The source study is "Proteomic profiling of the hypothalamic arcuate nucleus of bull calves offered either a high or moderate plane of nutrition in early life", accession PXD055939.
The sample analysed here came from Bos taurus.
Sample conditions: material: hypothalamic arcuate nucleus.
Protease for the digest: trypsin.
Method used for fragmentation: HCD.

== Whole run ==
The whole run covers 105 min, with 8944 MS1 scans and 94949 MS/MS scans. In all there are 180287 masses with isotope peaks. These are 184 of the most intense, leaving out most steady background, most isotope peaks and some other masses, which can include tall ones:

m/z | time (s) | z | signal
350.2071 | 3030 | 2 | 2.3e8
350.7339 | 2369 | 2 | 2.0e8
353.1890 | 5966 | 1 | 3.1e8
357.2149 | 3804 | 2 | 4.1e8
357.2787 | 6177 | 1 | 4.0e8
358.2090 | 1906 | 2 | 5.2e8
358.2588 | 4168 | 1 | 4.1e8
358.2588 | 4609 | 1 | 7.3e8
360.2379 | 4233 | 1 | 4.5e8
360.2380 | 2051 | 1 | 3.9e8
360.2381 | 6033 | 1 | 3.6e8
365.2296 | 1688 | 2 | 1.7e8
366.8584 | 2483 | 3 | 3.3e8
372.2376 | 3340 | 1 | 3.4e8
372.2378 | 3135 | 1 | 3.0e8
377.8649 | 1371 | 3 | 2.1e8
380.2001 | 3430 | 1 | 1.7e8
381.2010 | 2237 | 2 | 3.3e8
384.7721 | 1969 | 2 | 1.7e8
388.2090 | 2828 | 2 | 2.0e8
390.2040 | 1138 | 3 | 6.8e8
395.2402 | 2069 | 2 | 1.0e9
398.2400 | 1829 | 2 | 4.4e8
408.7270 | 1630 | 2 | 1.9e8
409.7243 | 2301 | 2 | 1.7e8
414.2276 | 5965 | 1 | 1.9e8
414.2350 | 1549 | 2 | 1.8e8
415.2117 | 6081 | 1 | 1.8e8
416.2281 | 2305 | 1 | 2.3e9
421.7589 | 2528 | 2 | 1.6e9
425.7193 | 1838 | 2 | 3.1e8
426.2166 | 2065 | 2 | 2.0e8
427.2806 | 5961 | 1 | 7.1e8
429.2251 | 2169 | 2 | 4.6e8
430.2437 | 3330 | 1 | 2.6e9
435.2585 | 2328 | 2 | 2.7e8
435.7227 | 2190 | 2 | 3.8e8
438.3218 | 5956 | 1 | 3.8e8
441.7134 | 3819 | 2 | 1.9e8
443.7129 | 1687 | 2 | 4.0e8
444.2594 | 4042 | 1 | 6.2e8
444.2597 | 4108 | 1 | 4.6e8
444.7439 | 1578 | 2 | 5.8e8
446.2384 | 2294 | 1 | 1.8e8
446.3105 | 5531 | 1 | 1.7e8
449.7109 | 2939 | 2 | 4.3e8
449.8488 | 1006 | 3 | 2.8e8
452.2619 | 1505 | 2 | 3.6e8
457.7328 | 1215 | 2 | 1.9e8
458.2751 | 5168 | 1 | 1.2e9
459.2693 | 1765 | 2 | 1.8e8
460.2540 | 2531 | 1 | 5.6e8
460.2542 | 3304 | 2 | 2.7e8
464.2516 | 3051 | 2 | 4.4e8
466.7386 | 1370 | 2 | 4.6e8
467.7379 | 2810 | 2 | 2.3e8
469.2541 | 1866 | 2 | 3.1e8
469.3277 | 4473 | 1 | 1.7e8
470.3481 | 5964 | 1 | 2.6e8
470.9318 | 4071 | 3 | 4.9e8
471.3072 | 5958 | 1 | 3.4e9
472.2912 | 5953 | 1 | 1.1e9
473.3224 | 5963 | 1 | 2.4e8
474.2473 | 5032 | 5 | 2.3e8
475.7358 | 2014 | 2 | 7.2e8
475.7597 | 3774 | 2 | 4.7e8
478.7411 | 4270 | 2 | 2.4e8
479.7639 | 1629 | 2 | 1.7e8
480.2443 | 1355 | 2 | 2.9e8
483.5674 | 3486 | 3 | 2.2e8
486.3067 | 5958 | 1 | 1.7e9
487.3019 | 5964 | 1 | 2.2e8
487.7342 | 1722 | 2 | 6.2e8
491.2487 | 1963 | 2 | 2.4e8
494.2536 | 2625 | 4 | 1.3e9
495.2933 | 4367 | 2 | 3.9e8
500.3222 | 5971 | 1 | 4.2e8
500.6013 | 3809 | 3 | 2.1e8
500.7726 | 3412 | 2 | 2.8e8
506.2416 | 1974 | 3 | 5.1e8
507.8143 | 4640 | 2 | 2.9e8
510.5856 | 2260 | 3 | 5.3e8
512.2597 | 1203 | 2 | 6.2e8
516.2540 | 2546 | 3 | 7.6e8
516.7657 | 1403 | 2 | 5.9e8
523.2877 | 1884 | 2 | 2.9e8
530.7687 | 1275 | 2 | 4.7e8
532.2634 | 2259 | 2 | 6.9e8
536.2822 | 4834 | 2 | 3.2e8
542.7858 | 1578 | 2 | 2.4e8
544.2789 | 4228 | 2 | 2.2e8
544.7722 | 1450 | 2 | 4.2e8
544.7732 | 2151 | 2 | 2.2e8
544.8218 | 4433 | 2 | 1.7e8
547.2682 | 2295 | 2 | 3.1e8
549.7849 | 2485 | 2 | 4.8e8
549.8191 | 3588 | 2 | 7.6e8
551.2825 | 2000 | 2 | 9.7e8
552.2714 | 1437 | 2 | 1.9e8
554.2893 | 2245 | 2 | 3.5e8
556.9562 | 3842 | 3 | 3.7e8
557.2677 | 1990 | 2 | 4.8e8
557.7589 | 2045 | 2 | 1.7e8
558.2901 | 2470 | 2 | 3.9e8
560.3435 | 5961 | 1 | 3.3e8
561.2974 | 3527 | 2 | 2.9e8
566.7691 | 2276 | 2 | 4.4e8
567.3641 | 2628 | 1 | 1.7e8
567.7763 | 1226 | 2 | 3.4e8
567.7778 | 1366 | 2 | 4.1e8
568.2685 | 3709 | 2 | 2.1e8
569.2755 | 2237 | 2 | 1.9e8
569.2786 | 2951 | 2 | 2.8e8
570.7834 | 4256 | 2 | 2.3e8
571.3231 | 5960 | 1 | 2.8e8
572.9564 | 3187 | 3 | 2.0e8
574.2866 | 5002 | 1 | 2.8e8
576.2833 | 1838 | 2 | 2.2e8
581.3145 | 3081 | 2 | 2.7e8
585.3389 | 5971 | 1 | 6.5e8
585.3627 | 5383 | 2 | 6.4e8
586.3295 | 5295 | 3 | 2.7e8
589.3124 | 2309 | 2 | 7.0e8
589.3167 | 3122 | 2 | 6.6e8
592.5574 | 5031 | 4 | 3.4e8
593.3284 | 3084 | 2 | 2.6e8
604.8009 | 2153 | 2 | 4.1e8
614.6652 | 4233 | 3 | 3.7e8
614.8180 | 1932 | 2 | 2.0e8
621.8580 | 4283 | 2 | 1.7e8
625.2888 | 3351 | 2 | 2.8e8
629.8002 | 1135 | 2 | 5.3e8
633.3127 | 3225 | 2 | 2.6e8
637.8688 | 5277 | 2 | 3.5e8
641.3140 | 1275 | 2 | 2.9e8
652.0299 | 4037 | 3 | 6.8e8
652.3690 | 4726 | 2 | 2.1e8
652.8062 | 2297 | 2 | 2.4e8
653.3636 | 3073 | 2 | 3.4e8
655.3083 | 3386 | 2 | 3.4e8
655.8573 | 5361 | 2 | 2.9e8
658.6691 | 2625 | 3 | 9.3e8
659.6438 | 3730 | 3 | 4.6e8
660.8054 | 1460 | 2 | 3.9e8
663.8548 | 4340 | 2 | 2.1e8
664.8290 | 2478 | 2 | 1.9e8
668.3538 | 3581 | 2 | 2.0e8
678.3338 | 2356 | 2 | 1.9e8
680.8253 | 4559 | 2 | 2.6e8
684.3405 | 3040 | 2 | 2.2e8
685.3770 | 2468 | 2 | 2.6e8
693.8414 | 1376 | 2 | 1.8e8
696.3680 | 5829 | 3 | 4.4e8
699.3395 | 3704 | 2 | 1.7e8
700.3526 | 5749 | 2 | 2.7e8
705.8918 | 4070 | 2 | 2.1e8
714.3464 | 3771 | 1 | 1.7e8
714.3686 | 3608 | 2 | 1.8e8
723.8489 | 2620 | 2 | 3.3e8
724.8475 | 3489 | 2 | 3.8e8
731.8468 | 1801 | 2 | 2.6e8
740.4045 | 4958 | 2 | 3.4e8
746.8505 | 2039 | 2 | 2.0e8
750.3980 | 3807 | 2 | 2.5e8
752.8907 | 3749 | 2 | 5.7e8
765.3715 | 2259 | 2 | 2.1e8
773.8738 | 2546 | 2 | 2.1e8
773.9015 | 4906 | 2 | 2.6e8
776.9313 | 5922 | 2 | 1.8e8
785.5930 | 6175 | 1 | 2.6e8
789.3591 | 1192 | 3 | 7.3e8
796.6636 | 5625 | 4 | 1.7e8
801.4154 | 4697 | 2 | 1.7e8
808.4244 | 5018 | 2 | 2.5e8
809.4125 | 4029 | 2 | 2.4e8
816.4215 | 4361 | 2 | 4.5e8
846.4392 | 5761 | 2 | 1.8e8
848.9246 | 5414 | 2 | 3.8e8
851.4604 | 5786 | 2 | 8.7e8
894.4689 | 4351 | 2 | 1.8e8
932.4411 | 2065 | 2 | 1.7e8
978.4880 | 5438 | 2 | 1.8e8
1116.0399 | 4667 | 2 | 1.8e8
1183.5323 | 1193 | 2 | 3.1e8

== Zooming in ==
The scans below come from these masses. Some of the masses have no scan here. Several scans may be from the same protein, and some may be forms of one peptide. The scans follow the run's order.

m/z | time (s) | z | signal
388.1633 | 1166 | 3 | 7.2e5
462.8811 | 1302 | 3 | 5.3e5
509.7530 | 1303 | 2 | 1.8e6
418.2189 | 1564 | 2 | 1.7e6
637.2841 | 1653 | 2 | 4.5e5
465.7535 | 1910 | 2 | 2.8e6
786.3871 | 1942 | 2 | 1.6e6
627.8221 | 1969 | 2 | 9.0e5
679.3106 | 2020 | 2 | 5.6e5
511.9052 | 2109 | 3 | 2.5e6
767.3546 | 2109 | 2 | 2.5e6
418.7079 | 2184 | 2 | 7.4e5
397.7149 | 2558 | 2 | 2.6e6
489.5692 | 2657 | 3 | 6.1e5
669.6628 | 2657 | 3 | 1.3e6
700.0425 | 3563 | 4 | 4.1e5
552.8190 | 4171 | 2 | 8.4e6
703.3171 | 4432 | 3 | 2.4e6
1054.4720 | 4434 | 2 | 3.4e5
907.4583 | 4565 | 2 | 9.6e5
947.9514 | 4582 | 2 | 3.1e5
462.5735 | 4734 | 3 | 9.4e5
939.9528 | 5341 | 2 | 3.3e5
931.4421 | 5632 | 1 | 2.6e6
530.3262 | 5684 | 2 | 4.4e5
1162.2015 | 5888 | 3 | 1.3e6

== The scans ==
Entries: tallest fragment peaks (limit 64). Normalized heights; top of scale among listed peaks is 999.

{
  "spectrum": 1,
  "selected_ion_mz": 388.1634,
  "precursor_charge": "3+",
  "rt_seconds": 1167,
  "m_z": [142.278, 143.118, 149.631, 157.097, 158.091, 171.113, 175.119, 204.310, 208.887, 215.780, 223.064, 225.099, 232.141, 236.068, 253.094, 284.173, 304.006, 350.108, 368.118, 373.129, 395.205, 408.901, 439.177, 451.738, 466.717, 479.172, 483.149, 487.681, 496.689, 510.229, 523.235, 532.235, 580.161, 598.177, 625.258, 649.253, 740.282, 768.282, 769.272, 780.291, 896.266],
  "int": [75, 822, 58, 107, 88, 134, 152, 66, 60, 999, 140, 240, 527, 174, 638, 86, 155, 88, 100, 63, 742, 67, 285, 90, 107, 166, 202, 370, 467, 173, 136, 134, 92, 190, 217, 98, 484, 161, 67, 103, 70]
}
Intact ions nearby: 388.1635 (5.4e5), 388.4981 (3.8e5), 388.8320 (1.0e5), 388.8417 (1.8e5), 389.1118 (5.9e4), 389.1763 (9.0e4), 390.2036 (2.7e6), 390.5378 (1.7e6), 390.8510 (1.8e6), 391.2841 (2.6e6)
Top candidate: GLDHDDDYGR
Chance of being right: 0.99
Fragment matches: 143.118 (a2), 395.205 (y3), 253.094 (int DH), 232.141 (y2), 740.282 (y6), 496.689 (y8^2+), 487.681 (y8-18^2+), 439.177 (y7^2+), 225.099 (int DH-28), 625.258 (y5), 483.149 (int DHDD), 510.229 (y4), 768.282 (b7), 175.119 (y1), 171.113 (b2), 368.118 (int DHD), 158.091 (y1-17)

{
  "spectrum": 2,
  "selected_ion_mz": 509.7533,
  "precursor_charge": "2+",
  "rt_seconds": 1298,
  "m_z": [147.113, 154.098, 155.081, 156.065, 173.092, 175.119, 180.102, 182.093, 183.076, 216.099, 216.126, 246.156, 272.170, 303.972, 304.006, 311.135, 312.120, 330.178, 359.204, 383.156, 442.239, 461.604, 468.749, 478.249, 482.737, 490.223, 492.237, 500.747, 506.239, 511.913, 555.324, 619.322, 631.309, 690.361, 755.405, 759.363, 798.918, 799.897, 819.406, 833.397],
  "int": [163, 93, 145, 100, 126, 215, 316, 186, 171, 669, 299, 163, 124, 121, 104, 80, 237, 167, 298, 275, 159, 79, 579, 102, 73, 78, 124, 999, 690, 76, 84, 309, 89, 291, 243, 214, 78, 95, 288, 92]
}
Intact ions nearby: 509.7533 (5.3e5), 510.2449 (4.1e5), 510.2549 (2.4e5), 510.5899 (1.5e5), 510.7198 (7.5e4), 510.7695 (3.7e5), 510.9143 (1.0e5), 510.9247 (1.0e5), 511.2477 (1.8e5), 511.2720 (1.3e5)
Top candidate: QAEAIM(ox)SPR
Chance of being right: 0.99
Fragment matches: 500.747 (precursor-18^2+), 506.239 (y4), 619.322 (y5), 359.204 (y3), 690.361 (y6), 819.406 (y7), 383.156 (b4-17), 755.405 (y7-64), 312.120 (b3-17), 175.119 (y1), 182.093 (b2-18), 183.076 (b2-17), 442.239 (y4-64), 272.170 (y2), 555.324 (y5-64), 311.135 (b3-18)

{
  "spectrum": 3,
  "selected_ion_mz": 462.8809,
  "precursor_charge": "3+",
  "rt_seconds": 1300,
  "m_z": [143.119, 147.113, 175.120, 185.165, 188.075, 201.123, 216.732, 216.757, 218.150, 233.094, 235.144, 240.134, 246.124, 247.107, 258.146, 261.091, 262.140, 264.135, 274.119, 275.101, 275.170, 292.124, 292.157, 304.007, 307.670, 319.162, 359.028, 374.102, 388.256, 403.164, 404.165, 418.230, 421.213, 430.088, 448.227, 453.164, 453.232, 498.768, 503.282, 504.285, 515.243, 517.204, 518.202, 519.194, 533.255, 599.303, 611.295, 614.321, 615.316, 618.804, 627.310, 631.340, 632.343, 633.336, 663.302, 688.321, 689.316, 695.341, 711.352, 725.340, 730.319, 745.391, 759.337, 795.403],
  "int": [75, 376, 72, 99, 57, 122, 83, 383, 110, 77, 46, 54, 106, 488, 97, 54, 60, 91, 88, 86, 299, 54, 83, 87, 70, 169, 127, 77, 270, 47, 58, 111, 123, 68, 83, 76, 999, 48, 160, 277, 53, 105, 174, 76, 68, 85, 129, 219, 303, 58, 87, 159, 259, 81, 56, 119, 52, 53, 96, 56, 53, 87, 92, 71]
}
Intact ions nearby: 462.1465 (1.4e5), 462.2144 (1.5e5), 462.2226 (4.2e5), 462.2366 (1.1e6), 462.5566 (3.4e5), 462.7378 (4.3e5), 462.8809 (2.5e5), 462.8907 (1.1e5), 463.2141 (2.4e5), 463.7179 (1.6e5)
Top candidate: YRAGYNEDVGDK
Chance of being right: 0.90
Fragment matches: 147.113 (y1), 319.162 (y3), 611.295 (b5), 418.230 (y4), 448.227 (b4), 533.255 (y5), 262.140 (y2), 725.340 (b6), 515.243 (y5-18)
Likely co-fragmented peptide: QYQDLGAK (2+), giving 218.150 (y2), 275.170 (y3), 388.256 (y4), 503.282 (y5), 631.340 (y6)

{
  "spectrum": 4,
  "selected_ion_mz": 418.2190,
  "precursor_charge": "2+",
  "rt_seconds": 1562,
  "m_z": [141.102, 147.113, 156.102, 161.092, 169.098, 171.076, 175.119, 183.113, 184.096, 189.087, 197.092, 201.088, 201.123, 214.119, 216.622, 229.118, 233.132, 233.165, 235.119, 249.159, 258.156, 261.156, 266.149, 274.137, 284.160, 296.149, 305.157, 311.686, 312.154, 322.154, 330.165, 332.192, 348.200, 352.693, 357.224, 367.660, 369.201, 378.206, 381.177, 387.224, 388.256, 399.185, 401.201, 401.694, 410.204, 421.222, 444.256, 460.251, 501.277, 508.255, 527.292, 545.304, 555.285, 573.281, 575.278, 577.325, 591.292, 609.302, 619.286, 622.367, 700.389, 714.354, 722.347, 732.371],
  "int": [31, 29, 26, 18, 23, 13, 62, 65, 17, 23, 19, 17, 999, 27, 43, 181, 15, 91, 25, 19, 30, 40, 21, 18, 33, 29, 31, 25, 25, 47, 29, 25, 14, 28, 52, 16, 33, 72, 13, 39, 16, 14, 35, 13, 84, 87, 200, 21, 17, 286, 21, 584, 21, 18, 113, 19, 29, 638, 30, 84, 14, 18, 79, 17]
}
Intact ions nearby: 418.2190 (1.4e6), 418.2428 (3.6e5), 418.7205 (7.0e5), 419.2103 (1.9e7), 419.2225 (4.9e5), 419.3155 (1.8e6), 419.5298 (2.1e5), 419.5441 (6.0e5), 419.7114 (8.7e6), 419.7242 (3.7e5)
Top candidate: LFDQANK
Chance of being right: 0.90
Fragment matches: 575.278 (b5), 233.165 (a2), 722.347 (y6), 261.156 (b2), 147.113 (y1), 332.192 (y3), 460.251 (y4)

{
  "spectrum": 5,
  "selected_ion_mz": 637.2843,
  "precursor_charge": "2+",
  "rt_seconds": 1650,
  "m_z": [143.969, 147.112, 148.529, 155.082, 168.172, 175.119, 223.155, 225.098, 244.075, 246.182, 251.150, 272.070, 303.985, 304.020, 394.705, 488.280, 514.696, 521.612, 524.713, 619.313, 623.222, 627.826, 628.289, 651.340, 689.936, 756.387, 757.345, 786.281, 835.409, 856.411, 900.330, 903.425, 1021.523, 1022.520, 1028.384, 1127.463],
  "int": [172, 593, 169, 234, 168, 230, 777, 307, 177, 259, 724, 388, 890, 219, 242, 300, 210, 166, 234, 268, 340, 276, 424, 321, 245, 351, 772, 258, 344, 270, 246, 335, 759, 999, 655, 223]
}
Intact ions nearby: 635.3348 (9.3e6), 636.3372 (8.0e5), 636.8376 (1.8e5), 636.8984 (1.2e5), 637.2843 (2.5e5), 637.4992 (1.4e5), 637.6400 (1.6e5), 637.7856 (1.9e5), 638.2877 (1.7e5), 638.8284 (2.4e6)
Top candidate: (pyro)-QC(cam)VDHYNQVK
Chance of being right: 0.99
Fragment matches: 1028.384 (b8), 147.112 (y1), 628.289 (precursor-18^2+), 272.070 (b2), 623.222 (b5), 903.425 (y7), 651.340 (y5), 488.280 (y4), 246.182 (y2), 786.281 (b6), 900.330 (b7), 394.705 (y6^2+), 1127.463 (b9), 514.696 (b8^2+), 244.075 (a2)

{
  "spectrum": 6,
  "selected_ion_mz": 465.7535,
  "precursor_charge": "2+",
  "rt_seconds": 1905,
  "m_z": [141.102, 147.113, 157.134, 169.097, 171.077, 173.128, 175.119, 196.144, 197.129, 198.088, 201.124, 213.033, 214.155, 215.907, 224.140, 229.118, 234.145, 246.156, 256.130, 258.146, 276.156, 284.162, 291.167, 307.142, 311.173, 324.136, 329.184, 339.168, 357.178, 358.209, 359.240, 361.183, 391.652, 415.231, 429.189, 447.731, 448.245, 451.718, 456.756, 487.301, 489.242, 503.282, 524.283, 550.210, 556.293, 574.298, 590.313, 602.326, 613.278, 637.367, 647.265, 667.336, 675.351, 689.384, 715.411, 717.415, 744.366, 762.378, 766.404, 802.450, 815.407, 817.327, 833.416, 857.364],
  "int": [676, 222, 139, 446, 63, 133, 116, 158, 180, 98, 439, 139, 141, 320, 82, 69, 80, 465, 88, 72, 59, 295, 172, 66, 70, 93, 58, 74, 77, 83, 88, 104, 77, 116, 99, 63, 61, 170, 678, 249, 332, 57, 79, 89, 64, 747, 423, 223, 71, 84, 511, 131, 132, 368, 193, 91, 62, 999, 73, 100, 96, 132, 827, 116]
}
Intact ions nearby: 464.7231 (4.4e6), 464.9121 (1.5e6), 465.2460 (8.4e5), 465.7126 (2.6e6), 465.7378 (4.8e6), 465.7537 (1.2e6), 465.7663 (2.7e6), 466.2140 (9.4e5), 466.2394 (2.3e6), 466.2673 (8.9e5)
Top candidate: QSLIQDAR
Chance of being right: 0.99
Fragment matches: 246.156 (y2), 489.242 (y4), 602.326 (y5), 715.411 (y6), 667.336 (b6-18), 175.119 (y1), 361.183 (y3), 802.450 (y7), 198.088 (b2-18), 358.209 (y6^2+), 357.178 (int IQD), 311.173 (b3-18), 329.184 (b3)

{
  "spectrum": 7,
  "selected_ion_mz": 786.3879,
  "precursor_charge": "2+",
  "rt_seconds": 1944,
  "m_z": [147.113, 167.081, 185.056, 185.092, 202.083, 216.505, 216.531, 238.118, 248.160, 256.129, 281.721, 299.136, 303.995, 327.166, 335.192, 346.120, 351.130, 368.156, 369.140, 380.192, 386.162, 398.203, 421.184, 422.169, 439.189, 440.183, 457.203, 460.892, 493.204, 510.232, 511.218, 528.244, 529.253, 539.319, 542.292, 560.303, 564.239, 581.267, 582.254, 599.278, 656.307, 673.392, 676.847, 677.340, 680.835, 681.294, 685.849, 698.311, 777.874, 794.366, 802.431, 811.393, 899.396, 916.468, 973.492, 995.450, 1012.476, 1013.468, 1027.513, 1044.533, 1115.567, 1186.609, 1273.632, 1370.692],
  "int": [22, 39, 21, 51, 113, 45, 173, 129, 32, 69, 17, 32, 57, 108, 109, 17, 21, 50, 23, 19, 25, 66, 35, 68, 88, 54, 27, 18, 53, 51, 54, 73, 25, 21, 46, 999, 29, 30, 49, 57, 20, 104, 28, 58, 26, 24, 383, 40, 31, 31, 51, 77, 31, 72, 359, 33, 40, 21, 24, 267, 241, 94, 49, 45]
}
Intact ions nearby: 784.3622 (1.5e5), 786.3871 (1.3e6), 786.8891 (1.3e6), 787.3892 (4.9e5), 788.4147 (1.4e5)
Top candidate: SNPSAAAGNEIPGASTK
Chance of being right: 0.99
Fragment matches: 560.303 (y6), 685.849 (y15^2+), 973.492 (y10), 1044.533 (y11), 1115.567 (y12), 238.118 (int PSA-18), 202.083 (b2), 335.192 (y3), 327.166 (int PSAA), 673.392 (y7), 1186.609 (y13), 439.189 (b5-18), 528.244 (b6), 916.468 (y9), 256.129 (int PSA), 398.203 (int PSAAA), 677.340 (y15-17^2+), 599.278 (b7), 511.218 (b6-17), 440.183 (b5-17), 802.431 (y8), 185.092 (int PS), 510.232 (b6-18), 368.156 (b4-18), 582.254 (b7-17), 1273.632 (y14), 542.292 (y6-18), 1370.692 (y15), 1012.476 (b11), 167.081 (int PS-18), 995.450 (b11-17), 299.136 (b3), 248.160 (y2), 777.874 (precursor-17^2+), 899.396 (b10), 581.267 (b7-18), 676.847 (y15-18^2+), 457.203 (b5), 386.162 (b4), 1027.513 (y11-17), 369.140 (b4-17), 147.113 (y1), 185.056 (b2-17), 656.307 (b8)

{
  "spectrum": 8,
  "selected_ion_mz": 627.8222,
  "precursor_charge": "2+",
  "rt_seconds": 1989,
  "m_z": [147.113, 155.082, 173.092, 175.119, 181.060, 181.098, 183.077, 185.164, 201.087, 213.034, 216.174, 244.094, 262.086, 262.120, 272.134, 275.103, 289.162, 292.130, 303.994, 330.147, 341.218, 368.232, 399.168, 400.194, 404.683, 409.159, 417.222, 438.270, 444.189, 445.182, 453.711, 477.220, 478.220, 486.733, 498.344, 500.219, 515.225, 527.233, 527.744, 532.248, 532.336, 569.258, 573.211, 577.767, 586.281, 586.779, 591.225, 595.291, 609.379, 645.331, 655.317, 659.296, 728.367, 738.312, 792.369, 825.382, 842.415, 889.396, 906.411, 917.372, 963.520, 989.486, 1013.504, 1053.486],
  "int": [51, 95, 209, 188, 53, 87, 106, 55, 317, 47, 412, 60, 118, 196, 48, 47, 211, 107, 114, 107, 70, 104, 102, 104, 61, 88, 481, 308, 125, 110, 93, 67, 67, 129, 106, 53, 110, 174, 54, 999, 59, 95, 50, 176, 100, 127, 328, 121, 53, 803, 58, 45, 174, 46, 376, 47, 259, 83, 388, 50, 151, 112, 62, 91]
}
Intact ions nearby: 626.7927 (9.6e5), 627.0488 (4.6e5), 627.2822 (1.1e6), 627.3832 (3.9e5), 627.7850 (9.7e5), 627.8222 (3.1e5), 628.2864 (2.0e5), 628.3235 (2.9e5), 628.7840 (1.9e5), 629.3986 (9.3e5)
Top candidate: YQEEAPVPPPK
Chance of being right: 0.35
Also possible: none of these (0.65)
Fragment matches: 438.270 (y4), 963.520 (y9), 292.130 (b2), 341.218 (y3), 147.113 (y1), 275.103 (b2-17)

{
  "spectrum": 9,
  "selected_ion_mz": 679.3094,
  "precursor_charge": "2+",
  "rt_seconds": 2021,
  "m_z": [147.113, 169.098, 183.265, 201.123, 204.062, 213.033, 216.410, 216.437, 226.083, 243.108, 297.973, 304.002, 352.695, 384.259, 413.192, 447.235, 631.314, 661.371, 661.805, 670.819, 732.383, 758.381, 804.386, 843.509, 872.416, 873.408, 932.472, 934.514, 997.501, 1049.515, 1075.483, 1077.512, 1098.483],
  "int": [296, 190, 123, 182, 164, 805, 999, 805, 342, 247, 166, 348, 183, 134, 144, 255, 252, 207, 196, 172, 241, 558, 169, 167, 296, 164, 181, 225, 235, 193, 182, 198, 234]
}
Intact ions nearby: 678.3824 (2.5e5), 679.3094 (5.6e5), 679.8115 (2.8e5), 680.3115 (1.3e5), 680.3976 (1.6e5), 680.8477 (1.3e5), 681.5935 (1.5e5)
Top candidate: NQQDNPDVNWK
Chance of being right: 0.99
Fragment matches: 758.381 (y6), 226.083 (b2-17), 147.113 (y1), 872.416 (y7), 447.235 (y3), 243.108 (b2), 1098.483 (y9-17)

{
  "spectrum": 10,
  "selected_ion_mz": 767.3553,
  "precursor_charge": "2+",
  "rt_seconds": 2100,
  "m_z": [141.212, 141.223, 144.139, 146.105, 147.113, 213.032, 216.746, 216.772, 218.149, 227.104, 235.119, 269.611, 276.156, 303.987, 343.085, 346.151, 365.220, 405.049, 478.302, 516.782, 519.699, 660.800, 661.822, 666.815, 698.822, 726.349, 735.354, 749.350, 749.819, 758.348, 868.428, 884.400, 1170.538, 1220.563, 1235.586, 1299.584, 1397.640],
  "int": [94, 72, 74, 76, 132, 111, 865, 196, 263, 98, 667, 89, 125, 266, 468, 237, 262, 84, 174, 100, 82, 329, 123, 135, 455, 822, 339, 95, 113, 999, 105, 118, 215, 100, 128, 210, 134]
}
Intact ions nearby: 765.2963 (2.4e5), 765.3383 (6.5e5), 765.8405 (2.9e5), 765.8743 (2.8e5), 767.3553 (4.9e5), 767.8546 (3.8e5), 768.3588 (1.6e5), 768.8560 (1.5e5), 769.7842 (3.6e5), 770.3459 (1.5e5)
Top candidate: HPESNTAGM(ox)DIFAK
Chance of being right: 0.99
Fragment matches: 758.348 (precursor-18^2+), 235.119 (b2), 698.822 (y13^2+), 735.354 (precursor-64^2+), 218.149 (y2), 365.220 (y3), 346.151 (b3-18), 1170.538 (y11), 1299.584 (y12), 478.302 (y4), 147.113 (y1), 1235.586 (y12-64), 868.428 (y8), 227.104 (int PE), 519.699 (b10-18^2+)

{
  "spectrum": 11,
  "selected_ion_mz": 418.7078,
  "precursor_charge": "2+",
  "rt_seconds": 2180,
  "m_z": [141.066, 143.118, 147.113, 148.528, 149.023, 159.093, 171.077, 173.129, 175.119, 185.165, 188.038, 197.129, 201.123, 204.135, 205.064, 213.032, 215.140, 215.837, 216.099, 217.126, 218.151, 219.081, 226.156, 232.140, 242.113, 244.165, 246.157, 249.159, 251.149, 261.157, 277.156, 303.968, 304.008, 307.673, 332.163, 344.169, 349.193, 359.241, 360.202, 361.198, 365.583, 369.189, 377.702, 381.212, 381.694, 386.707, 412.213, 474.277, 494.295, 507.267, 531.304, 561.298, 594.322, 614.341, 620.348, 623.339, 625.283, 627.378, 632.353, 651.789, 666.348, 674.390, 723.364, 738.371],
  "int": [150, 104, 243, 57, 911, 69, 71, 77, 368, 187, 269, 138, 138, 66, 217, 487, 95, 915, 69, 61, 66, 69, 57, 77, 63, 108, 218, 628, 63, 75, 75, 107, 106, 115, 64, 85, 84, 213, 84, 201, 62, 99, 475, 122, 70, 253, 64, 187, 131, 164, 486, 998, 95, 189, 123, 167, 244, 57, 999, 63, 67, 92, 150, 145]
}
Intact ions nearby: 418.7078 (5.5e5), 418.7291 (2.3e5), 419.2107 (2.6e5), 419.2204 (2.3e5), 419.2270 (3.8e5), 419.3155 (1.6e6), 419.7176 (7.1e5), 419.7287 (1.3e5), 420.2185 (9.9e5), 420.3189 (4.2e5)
Top candidate: GM(ox)TGIWR
Chance of being right: 0.99
Fragment matches: 632.353 (y5), 531.304 (y4), 175.119 (y1), 386.707 (precursor-64^2+), 205.064 (b2), 361.198 (y2), 614.341 (y5-18), 474.277 (y3), 141.066 (b2-64), 307.673 (y5-18^2+), 344.169 (y2-17), 159.093 (immonium W), 242.113 (b3-64)

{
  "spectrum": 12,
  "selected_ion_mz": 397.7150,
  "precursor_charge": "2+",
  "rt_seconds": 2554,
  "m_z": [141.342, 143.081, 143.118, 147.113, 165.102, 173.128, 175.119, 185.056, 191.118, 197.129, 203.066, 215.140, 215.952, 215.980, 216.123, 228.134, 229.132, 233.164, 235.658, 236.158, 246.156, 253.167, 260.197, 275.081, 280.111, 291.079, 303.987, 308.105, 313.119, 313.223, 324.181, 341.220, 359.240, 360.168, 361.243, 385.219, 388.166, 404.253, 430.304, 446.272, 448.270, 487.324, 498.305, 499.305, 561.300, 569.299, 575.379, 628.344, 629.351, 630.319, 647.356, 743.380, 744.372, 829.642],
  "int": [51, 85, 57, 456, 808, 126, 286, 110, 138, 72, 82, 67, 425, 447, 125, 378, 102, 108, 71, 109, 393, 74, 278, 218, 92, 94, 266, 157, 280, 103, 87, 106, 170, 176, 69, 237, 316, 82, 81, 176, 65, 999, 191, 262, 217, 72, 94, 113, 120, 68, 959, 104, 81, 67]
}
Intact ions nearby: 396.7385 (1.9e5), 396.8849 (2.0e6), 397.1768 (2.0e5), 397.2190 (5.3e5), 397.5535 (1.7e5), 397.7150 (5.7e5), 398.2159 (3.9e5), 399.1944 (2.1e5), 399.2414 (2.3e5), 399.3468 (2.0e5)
Top candidate: FC(cam)GGLIK
Chance of being right: 0.99
Fragment matches: 487.324 (y5), 647.356 (y6), 147.113 (y1), 228.134 (int GGL), 388.166 (int C(cam)GGL), 260.197 (y2), 275.081 (int C(cam)GG), 308.105 (b2), 341.220 (int GGLI), 280.111 (a2), 324.181 (y6^2+), 430.304 (y4)

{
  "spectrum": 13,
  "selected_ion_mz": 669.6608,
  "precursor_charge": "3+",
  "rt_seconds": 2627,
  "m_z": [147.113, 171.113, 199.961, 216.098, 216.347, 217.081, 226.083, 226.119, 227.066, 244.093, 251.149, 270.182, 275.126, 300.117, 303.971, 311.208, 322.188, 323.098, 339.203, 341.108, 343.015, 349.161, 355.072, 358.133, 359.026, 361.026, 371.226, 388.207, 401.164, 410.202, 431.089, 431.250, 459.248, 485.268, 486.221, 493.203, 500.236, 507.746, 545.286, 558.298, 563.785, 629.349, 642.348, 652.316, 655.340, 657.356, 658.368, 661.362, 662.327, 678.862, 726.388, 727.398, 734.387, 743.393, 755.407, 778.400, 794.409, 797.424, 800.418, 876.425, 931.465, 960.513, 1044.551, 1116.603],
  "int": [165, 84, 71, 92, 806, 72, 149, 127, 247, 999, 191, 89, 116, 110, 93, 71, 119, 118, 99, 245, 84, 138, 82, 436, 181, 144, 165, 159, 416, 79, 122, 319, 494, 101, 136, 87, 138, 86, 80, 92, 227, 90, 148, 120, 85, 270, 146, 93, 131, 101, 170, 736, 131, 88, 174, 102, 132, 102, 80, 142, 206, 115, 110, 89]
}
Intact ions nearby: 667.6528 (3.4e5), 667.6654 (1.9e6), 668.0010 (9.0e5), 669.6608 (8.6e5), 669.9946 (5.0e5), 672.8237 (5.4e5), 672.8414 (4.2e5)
Top candidate: unassigned

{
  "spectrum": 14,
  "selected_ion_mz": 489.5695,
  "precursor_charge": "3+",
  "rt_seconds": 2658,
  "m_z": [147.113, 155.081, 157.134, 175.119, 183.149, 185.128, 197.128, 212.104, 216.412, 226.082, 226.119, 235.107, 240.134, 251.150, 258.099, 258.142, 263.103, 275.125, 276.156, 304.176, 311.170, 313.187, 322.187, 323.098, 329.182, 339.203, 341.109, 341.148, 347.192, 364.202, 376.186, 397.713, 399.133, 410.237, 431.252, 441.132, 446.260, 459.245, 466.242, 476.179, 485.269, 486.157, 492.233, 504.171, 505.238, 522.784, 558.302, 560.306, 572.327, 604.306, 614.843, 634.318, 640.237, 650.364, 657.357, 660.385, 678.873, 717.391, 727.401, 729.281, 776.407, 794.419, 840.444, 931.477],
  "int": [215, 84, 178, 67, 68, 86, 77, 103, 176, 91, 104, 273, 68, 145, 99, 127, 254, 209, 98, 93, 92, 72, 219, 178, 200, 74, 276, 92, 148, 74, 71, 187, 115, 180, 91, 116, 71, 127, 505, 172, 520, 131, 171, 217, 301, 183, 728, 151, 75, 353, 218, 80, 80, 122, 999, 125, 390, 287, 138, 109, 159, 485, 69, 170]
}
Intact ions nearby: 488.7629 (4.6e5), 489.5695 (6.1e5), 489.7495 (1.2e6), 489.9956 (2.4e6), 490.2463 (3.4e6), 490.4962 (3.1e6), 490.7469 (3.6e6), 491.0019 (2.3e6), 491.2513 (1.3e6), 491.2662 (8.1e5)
Top candidate: EGSPIPHDPDFGAK
Chance of being right: 0.60
Also possible: none of these (0.40)
Fragment matches: 147.113 (y1), 492.233 (y9^2+), 258.142 (y3-17), 634.318 (y6)

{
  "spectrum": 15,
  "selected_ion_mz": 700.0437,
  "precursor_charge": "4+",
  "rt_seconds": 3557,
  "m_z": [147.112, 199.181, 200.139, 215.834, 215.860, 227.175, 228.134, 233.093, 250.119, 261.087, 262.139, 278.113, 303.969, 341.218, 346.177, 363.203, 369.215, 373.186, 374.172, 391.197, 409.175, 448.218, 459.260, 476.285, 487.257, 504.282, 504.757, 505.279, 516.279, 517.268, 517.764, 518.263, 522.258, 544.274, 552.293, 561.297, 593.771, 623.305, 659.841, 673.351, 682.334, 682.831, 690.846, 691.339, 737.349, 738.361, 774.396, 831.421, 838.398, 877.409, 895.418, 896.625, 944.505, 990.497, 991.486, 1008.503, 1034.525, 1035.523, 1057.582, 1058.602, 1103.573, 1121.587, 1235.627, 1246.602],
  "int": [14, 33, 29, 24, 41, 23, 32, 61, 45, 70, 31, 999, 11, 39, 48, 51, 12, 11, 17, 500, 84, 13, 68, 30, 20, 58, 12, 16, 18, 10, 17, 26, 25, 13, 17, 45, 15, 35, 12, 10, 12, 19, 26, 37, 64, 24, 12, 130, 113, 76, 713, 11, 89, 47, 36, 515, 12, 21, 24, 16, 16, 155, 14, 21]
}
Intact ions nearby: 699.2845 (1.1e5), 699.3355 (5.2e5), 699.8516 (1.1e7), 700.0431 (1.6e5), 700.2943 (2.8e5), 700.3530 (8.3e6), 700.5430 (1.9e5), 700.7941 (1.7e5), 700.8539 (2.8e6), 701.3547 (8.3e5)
Top candidate: unknown
Several fragments fit a peptide of similar m/z: YNILGTNTIM(ox)DK (2+), giving 147.112 (y1), 262.139 (y2), 278.113 (b2), 391.197 (b3), 409.175 (y3), 504.282 (b4), 522.258 (y4), 623.305 (y5), 737.349 (y6), 838.398 (y7), 895.418 (y8), 1008.503 (y9), 1121.587 (y10), 1235.627 (y11)

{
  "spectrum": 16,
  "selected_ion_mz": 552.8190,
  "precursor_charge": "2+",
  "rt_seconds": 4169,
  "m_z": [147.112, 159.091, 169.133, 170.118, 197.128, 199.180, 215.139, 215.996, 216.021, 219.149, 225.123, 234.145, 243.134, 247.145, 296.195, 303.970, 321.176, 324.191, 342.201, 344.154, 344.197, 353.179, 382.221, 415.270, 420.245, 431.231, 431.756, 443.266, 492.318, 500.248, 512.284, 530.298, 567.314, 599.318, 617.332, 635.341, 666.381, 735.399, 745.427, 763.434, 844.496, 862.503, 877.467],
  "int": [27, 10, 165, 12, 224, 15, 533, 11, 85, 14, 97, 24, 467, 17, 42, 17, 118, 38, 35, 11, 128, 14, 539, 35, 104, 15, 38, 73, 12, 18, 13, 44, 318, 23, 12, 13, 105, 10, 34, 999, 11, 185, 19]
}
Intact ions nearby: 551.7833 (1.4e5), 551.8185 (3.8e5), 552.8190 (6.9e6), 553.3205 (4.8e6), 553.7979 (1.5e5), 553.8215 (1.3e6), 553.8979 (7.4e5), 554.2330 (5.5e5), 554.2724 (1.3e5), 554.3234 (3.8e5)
Top candidate: EIVPVFVSSK
Chance of being right: 0.99
Fragment matches: 763.434 (y7), 382.221 (y7^2+), 215.139 (a2), 243.134 (b2), 567.314 (y5), 197.128 (int VP), 862.503 (y8), 169.133 (int VP-28), 344.197 (int PVF), 321.176 (y3), 666.381 (y6), 420.245 (y4), 225.123 (b2-18), 443.266 (int VPVF), 530.298 (int PVFVS), 296.195 (int VPV), 324.191 (b3-18), 431.756 (y8^2+), 342.201 (b3), 745.427 (y7-18), 147.112 (y1), 234.145 (y2), 247.145 (int VF), 219.149 (int VF-28), 617.332 (int PVFVSS), 844.496 (y8-18)

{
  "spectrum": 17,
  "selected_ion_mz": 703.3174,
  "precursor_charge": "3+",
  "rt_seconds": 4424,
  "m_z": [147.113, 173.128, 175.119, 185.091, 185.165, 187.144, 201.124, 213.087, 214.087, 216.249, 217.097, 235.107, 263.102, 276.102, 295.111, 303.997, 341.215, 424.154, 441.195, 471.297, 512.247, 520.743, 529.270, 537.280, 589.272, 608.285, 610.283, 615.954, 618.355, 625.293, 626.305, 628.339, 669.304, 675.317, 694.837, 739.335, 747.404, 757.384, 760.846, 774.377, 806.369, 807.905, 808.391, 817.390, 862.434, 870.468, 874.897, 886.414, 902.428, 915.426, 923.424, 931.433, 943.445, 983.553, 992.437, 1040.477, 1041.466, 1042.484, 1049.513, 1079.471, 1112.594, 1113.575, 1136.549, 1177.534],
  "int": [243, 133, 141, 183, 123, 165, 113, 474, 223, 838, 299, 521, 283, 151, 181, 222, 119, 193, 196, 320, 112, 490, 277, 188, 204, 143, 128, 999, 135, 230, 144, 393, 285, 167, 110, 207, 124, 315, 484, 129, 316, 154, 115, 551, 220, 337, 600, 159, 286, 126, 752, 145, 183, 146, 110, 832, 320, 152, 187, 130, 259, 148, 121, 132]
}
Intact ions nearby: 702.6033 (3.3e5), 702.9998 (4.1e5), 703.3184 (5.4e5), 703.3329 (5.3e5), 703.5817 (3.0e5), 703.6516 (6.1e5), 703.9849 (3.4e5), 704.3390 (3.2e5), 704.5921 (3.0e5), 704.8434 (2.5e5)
Top candidate: FDPDLDLDHPGFSDQAYR
Chance of being right: 0.99
Fragment matches: 615.954 (y16^3+), 1040.477 (y9), 923.424 (y16^2+), 874.897 (y15^2+), 817.390 (y14^2+), 235.107 (a2), 520.743 (y9^2+), 760.846 (y13^2+), 669.304 (int PDLDLD), 263.102 (b2), 739.335 (y6), 589.272 (y10^2+), 441.195 (int DPDL), 537.280 (y4), 886.414 (y7), 175.119 (y1), 1177.534 (y10)
Likely co-fragmented peptide: FM(ox)ELLEPLNER (2+), giving 295.111 (b2), 424.154 (b3), 628.339 (y5), 757.384 (y6), 870.468 (y7), 983.553 (y8), 1112.594 (y9)

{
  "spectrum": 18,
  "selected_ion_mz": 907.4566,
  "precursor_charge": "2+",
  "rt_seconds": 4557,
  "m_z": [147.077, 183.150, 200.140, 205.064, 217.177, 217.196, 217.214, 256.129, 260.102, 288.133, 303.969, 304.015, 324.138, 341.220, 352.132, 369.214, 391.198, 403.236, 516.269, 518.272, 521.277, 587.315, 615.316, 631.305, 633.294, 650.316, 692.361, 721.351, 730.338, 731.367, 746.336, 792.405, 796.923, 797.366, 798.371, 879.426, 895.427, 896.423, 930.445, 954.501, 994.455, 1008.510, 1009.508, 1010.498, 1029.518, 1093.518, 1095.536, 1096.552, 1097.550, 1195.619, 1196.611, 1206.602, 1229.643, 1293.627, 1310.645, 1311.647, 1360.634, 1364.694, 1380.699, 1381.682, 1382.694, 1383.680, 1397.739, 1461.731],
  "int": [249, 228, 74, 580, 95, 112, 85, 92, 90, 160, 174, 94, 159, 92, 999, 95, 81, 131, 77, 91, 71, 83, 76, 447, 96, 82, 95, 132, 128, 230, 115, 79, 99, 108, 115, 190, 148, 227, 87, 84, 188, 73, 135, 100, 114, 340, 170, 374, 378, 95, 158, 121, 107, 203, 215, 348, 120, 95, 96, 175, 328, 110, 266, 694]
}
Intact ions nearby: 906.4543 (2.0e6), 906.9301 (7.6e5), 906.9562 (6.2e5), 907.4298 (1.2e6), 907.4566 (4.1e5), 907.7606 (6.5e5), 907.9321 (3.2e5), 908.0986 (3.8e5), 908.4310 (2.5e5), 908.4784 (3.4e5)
Top candidate: none found
Several fragments fit a peptide of similar m/z: M(ox)GFPASIVDSAAENM(ox)IK (2+), giving 205.064 (b2), 352.132 (b3), 521.277 (y4), 650.316 (y5), 721.351 (y6), 879.426 (y8), 994.455 (y9), 1093.518 (y10), 1206.602 (y11), 1293.627 (y12), 1461.731 (y14)

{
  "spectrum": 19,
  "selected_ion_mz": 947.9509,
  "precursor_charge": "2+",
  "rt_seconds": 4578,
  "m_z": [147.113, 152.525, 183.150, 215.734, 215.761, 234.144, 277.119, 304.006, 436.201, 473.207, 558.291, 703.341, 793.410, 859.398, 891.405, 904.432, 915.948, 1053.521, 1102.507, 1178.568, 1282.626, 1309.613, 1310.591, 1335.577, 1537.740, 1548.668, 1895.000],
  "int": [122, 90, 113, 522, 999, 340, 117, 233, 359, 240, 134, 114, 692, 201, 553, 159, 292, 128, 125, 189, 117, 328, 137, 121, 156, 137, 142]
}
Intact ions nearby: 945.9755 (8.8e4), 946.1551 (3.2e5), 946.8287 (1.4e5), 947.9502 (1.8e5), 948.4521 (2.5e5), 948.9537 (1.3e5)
Top candidate: IPM(ox)DIMEQQPFLSDSK
Chance of being right: 0.90
Also possible: IP(ox)MDIMEQQPFLSDSK (0.10)
Localization is not certain.
Fragment matches (first sequence): 793.410 (y7), 891.405 (y15^2+), 436.201 (y4), 234.144 (y2), 1309.613 (y11), 915.948 (precursor-64^2+), 473.207 (b4), 1178.568 (y10), 904.432 (y8-17), 1537.740 (y13), 1102.507 (b9), 147.113 (y1), 703.341 (y12-17^2+), 183.150 (a2)

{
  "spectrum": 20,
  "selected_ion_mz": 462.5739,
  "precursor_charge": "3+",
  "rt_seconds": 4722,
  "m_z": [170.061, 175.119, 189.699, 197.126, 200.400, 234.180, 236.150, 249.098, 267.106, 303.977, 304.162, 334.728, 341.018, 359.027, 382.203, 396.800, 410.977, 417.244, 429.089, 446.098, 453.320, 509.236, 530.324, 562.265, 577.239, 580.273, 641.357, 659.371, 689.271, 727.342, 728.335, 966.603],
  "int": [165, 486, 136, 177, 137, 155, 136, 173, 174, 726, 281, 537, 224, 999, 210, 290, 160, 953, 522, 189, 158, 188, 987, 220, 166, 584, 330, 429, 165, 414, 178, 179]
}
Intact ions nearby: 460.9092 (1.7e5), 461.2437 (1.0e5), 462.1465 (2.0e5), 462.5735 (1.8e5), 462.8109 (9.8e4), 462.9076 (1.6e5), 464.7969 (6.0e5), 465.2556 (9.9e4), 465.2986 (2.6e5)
Top candidate: EHLEAFELLER
Chance of being right: 0.99
Fragment matches: 530.324 (y4), 417.244 (y3), 580.273 (b5), 175.119 (y1), 659.371 (y5), 727.342 (b6), 641.357 (y5-18), 304.162 (y2), 562.265 (b5-18), 509.236 (b4), 267.106 (b2), 249.098 (b2-18)

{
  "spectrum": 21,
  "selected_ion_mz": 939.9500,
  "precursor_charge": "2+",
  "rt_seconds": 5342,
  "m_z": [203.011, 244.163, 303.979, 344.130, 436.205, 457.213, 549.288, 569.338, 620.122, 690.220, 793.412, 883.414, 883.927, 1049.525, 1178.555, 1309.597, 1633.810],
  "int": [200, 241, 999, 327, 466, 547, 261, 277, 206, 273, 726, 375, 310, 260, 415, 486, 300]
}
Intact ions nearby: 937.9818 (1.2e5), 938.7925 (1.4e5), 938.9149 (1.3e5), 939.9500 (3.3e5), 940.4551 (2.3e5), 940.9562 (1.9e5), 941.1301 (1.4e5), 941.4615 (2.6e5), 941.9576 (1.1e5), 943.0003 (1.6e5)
Against scan 19, the neutral mass is about 16.00 Da lighter. Recurring here: scan 19's y4, y7, y10 and y11. Shifted by that mass, divided by the ion's charge: that scan's b4 to 457.213, y15^2+ to 883.414.
Top candidate: IPMDIMEQQPFLSDSK
Chance of being right: 0.99
Fragment matches: 793.412 (y7), 457.213 (b4), 1309.597 (y11), 436.205 (y4), 1178.555 (y10), 883.414 (y15^2+), 344.130 (int PMD), 549.288 (y5), 1049.525 (y9)

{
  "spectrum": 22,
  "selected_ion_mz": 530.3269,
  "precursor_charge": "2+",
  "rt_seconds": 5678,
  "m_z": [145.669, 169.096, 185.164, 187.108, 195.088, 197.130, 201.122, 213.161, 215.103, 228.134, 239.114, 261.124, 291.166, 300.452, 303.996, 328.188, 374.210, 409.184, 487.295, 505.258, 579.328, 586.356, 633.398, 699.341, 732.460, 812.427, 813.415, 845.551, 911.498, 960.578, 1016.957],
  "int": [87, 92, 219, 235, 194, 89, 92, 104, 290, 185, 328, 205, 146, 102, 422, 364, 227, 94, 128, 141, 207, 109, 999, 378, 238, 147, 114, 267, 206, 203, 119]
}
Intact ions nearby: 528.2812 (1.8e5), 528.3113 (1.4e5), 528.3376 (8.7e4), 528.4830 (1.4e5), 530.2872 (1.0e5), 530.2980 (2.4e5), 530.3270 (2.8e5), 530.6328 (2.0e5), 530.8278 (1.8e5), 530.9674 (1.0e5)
Top candidate: VDLVPYLLK
Chance of being right: 0.99
Fragment matches: 633.398 (y5), 328.188 (b3), 215.103 (b2), 845.551 (y7), 732.460 (y6), 187.108 (a2), 374.210 (int PYL), 960.578 (y8), 487.295 (int PYLL)

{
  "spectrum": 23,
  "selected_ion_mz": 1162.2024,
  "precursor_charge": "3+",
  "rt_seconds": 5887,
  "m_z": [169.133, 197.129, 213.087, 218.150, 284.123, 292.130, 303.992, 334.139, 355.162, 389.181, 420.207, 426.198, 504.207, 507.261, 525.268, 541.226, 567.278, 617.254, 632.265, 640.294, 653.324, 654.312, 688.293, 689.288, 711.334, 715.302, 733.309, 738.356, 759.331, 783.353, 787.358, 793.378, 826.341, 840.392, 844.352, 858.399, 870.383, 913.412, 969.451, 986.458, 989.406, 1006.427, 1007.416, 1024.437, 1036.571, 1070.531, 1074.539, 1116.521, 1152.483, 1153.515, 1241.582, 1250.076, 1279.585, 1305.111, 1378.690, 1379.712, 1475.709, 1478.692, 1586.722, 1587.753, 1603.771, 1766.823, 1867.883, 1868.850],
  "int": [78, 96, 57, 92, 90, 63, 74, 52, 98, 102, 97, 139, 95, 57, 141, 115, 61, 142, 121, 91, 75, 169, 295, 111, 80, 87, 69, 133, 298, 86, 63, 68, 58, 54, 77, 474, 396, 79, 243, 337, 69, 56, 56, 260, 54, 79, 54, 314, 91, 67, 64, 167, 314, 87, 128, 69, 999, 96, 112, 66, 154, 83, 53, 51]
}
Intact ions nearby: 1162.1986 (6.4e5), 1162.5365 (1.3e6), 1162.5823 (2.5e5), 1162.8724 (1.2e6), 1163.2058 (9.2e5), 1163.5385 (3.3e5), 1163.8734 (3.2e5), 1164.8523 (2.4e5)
Top candidate: AFDPDAAAVQPYQDQTYQPVYFVSESFSDAK
Chance of being right: 0.99
Fragment matches: 1475.709 (y13), 858.399 (b9), 870.383 (y8), 986.458 (b10), 1279.585 (y11), 1116.521 (y10), 759.331 (b8), 688.293 (b7), 969.451 (y9), 654.312 (y6), 1250.076 (y21^2+), 1603.771 (y14), 617.254 (b6), 525.268 (int PDAAAV), 426.198 (int PDAAA), 738.356 (y13^2+), 632.265 (int PYQDQ), 1586.722 (y14-17), 389.181 (int QPY), 355.162 (int PDAA), 420.207 (y4), 197.129 (int PV), 504.207 (int PYQD), 218.150 (y2), 640.294 (y11^2+), 284.123 (int PDA), 783.353 (y7), 1766.823 (y15), 169.133 (int PV-28), 793.378 (y14-18^2+), 292.130 (int YQ), 567.278 (y5), 213.087 (int DP), 507.261 (int PVYF), 840.392 (b9-18), 1867.883 (y16), 334.139 (b3)

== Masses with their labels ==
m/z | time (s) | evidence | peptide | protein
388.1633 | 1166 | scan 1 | GLDHDDDYGR | TJP2
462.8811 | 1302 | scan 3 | YRAGYNEDVGDK | NDUFA10
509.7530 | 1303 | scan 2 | QAEAIM(ox)SPR | TH
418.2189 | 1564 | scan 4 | LFDQANK | TJP2
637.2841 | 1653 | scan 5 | (pyro)-QC(cam)VDHYNQVK | NDUFA10
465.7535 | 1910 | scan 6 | QSLIQDAR | TH
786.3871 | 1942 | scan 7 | SNPSAAAGNEIPGASTK | TJP2
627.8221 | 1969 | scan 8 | YQEEAPVPPPK (only a guess) | TJP2, if the peptide is right
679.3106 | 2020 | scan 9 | NQQDNPDVNWK | DNAJC13
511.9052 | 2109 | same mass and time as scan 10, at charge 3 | HPESNTAGM(ox)DIFAK | CLIC4
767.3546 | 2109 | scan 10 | HPESNTAGM(ox)DIFAK | CLIC4
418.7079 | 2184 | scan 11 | GM(ox)TGIWR | CLIC4
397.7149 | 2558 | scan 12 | FC(cam)GGLIK | SLC4A4
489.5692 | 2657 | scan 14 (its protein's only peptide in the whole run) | EGSPIPHDPDFGAK (uncertain) | FOXK1, if the peptide is right (rests on one peptide)
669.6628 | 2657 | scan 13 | no label | -
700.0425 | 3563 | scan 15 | no label | -
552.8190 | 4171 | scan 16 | EIVPVFVSSK | ACAT2
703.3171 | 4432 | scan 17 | FDPDLDLDHPGFSDQAYR | TH
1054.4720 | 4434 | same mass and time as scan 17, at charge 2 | FDPDLDLDHPGFSDQAYR | TH
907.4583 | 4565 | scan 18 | no label | -
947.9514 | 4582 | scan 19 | IPM(ox)DIMEQQPFLSDSK (site uncertain) | SLC4A4
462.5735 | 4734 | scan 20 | EHLEAFELLER | TH
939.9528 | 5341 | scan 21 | IPMDIMEQQPFLSDSK | SLC4A4
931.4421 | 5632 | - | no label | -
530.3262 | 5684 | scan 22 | VDLVPYLLK | DNAJC13
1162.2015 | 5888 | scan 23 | AFDPDAAAVQPYQDQTYQPVYFVSESFSDAK | TH

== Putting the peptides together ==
- Scans 1, 4 and 7: 3 peptides of Tight junction protein 2 (TJP2, A0A3Q1NJS7). These scans cover residues 196-205, 823-829 and 1001-1017 of its 1174 residues. Scan 8 may belong here too.
- Scans 2, 6, 17, 20 and 23: 5 peptides of Tyrosine 3-monooxygenase (TH, P17289). These scans cover residues 25-33, 39-46, 177-194, 244-254 and 405-435 of its 491 residues.
- Scans 3 and 5: 2 peptides of NADH dehydrogenase [ubiquinone] 1 alpha subcomplex subunit 10, mitochondrial (NDUFA10, P34942). These scans cover residues 170-179 and 327-338 of its 343 residues.
- Scans 9 and 22: 2 peptides of DnaJ heat shock protein family (Hsp40) member C13 (DNAJC13, A0AAA9SZH0). These scans cover residues 2011-2021 and 2190-2198 of its 2302 residues.
- Scans 10 and 11: 2 peptides of Chloride intracellular channel protein 4 (CLIC4, Q9XSA7). These scans cover residues 111-124 and 213-219 of its 253 residues.
- Scans 12, 19 and 21: 2 peptides of Electrogenic sodium bicarbonate cotransporter 1 (SLC4A4, Q9GL77). These scans cover residues 442-448 and 1047-1062 of its 1079 residues.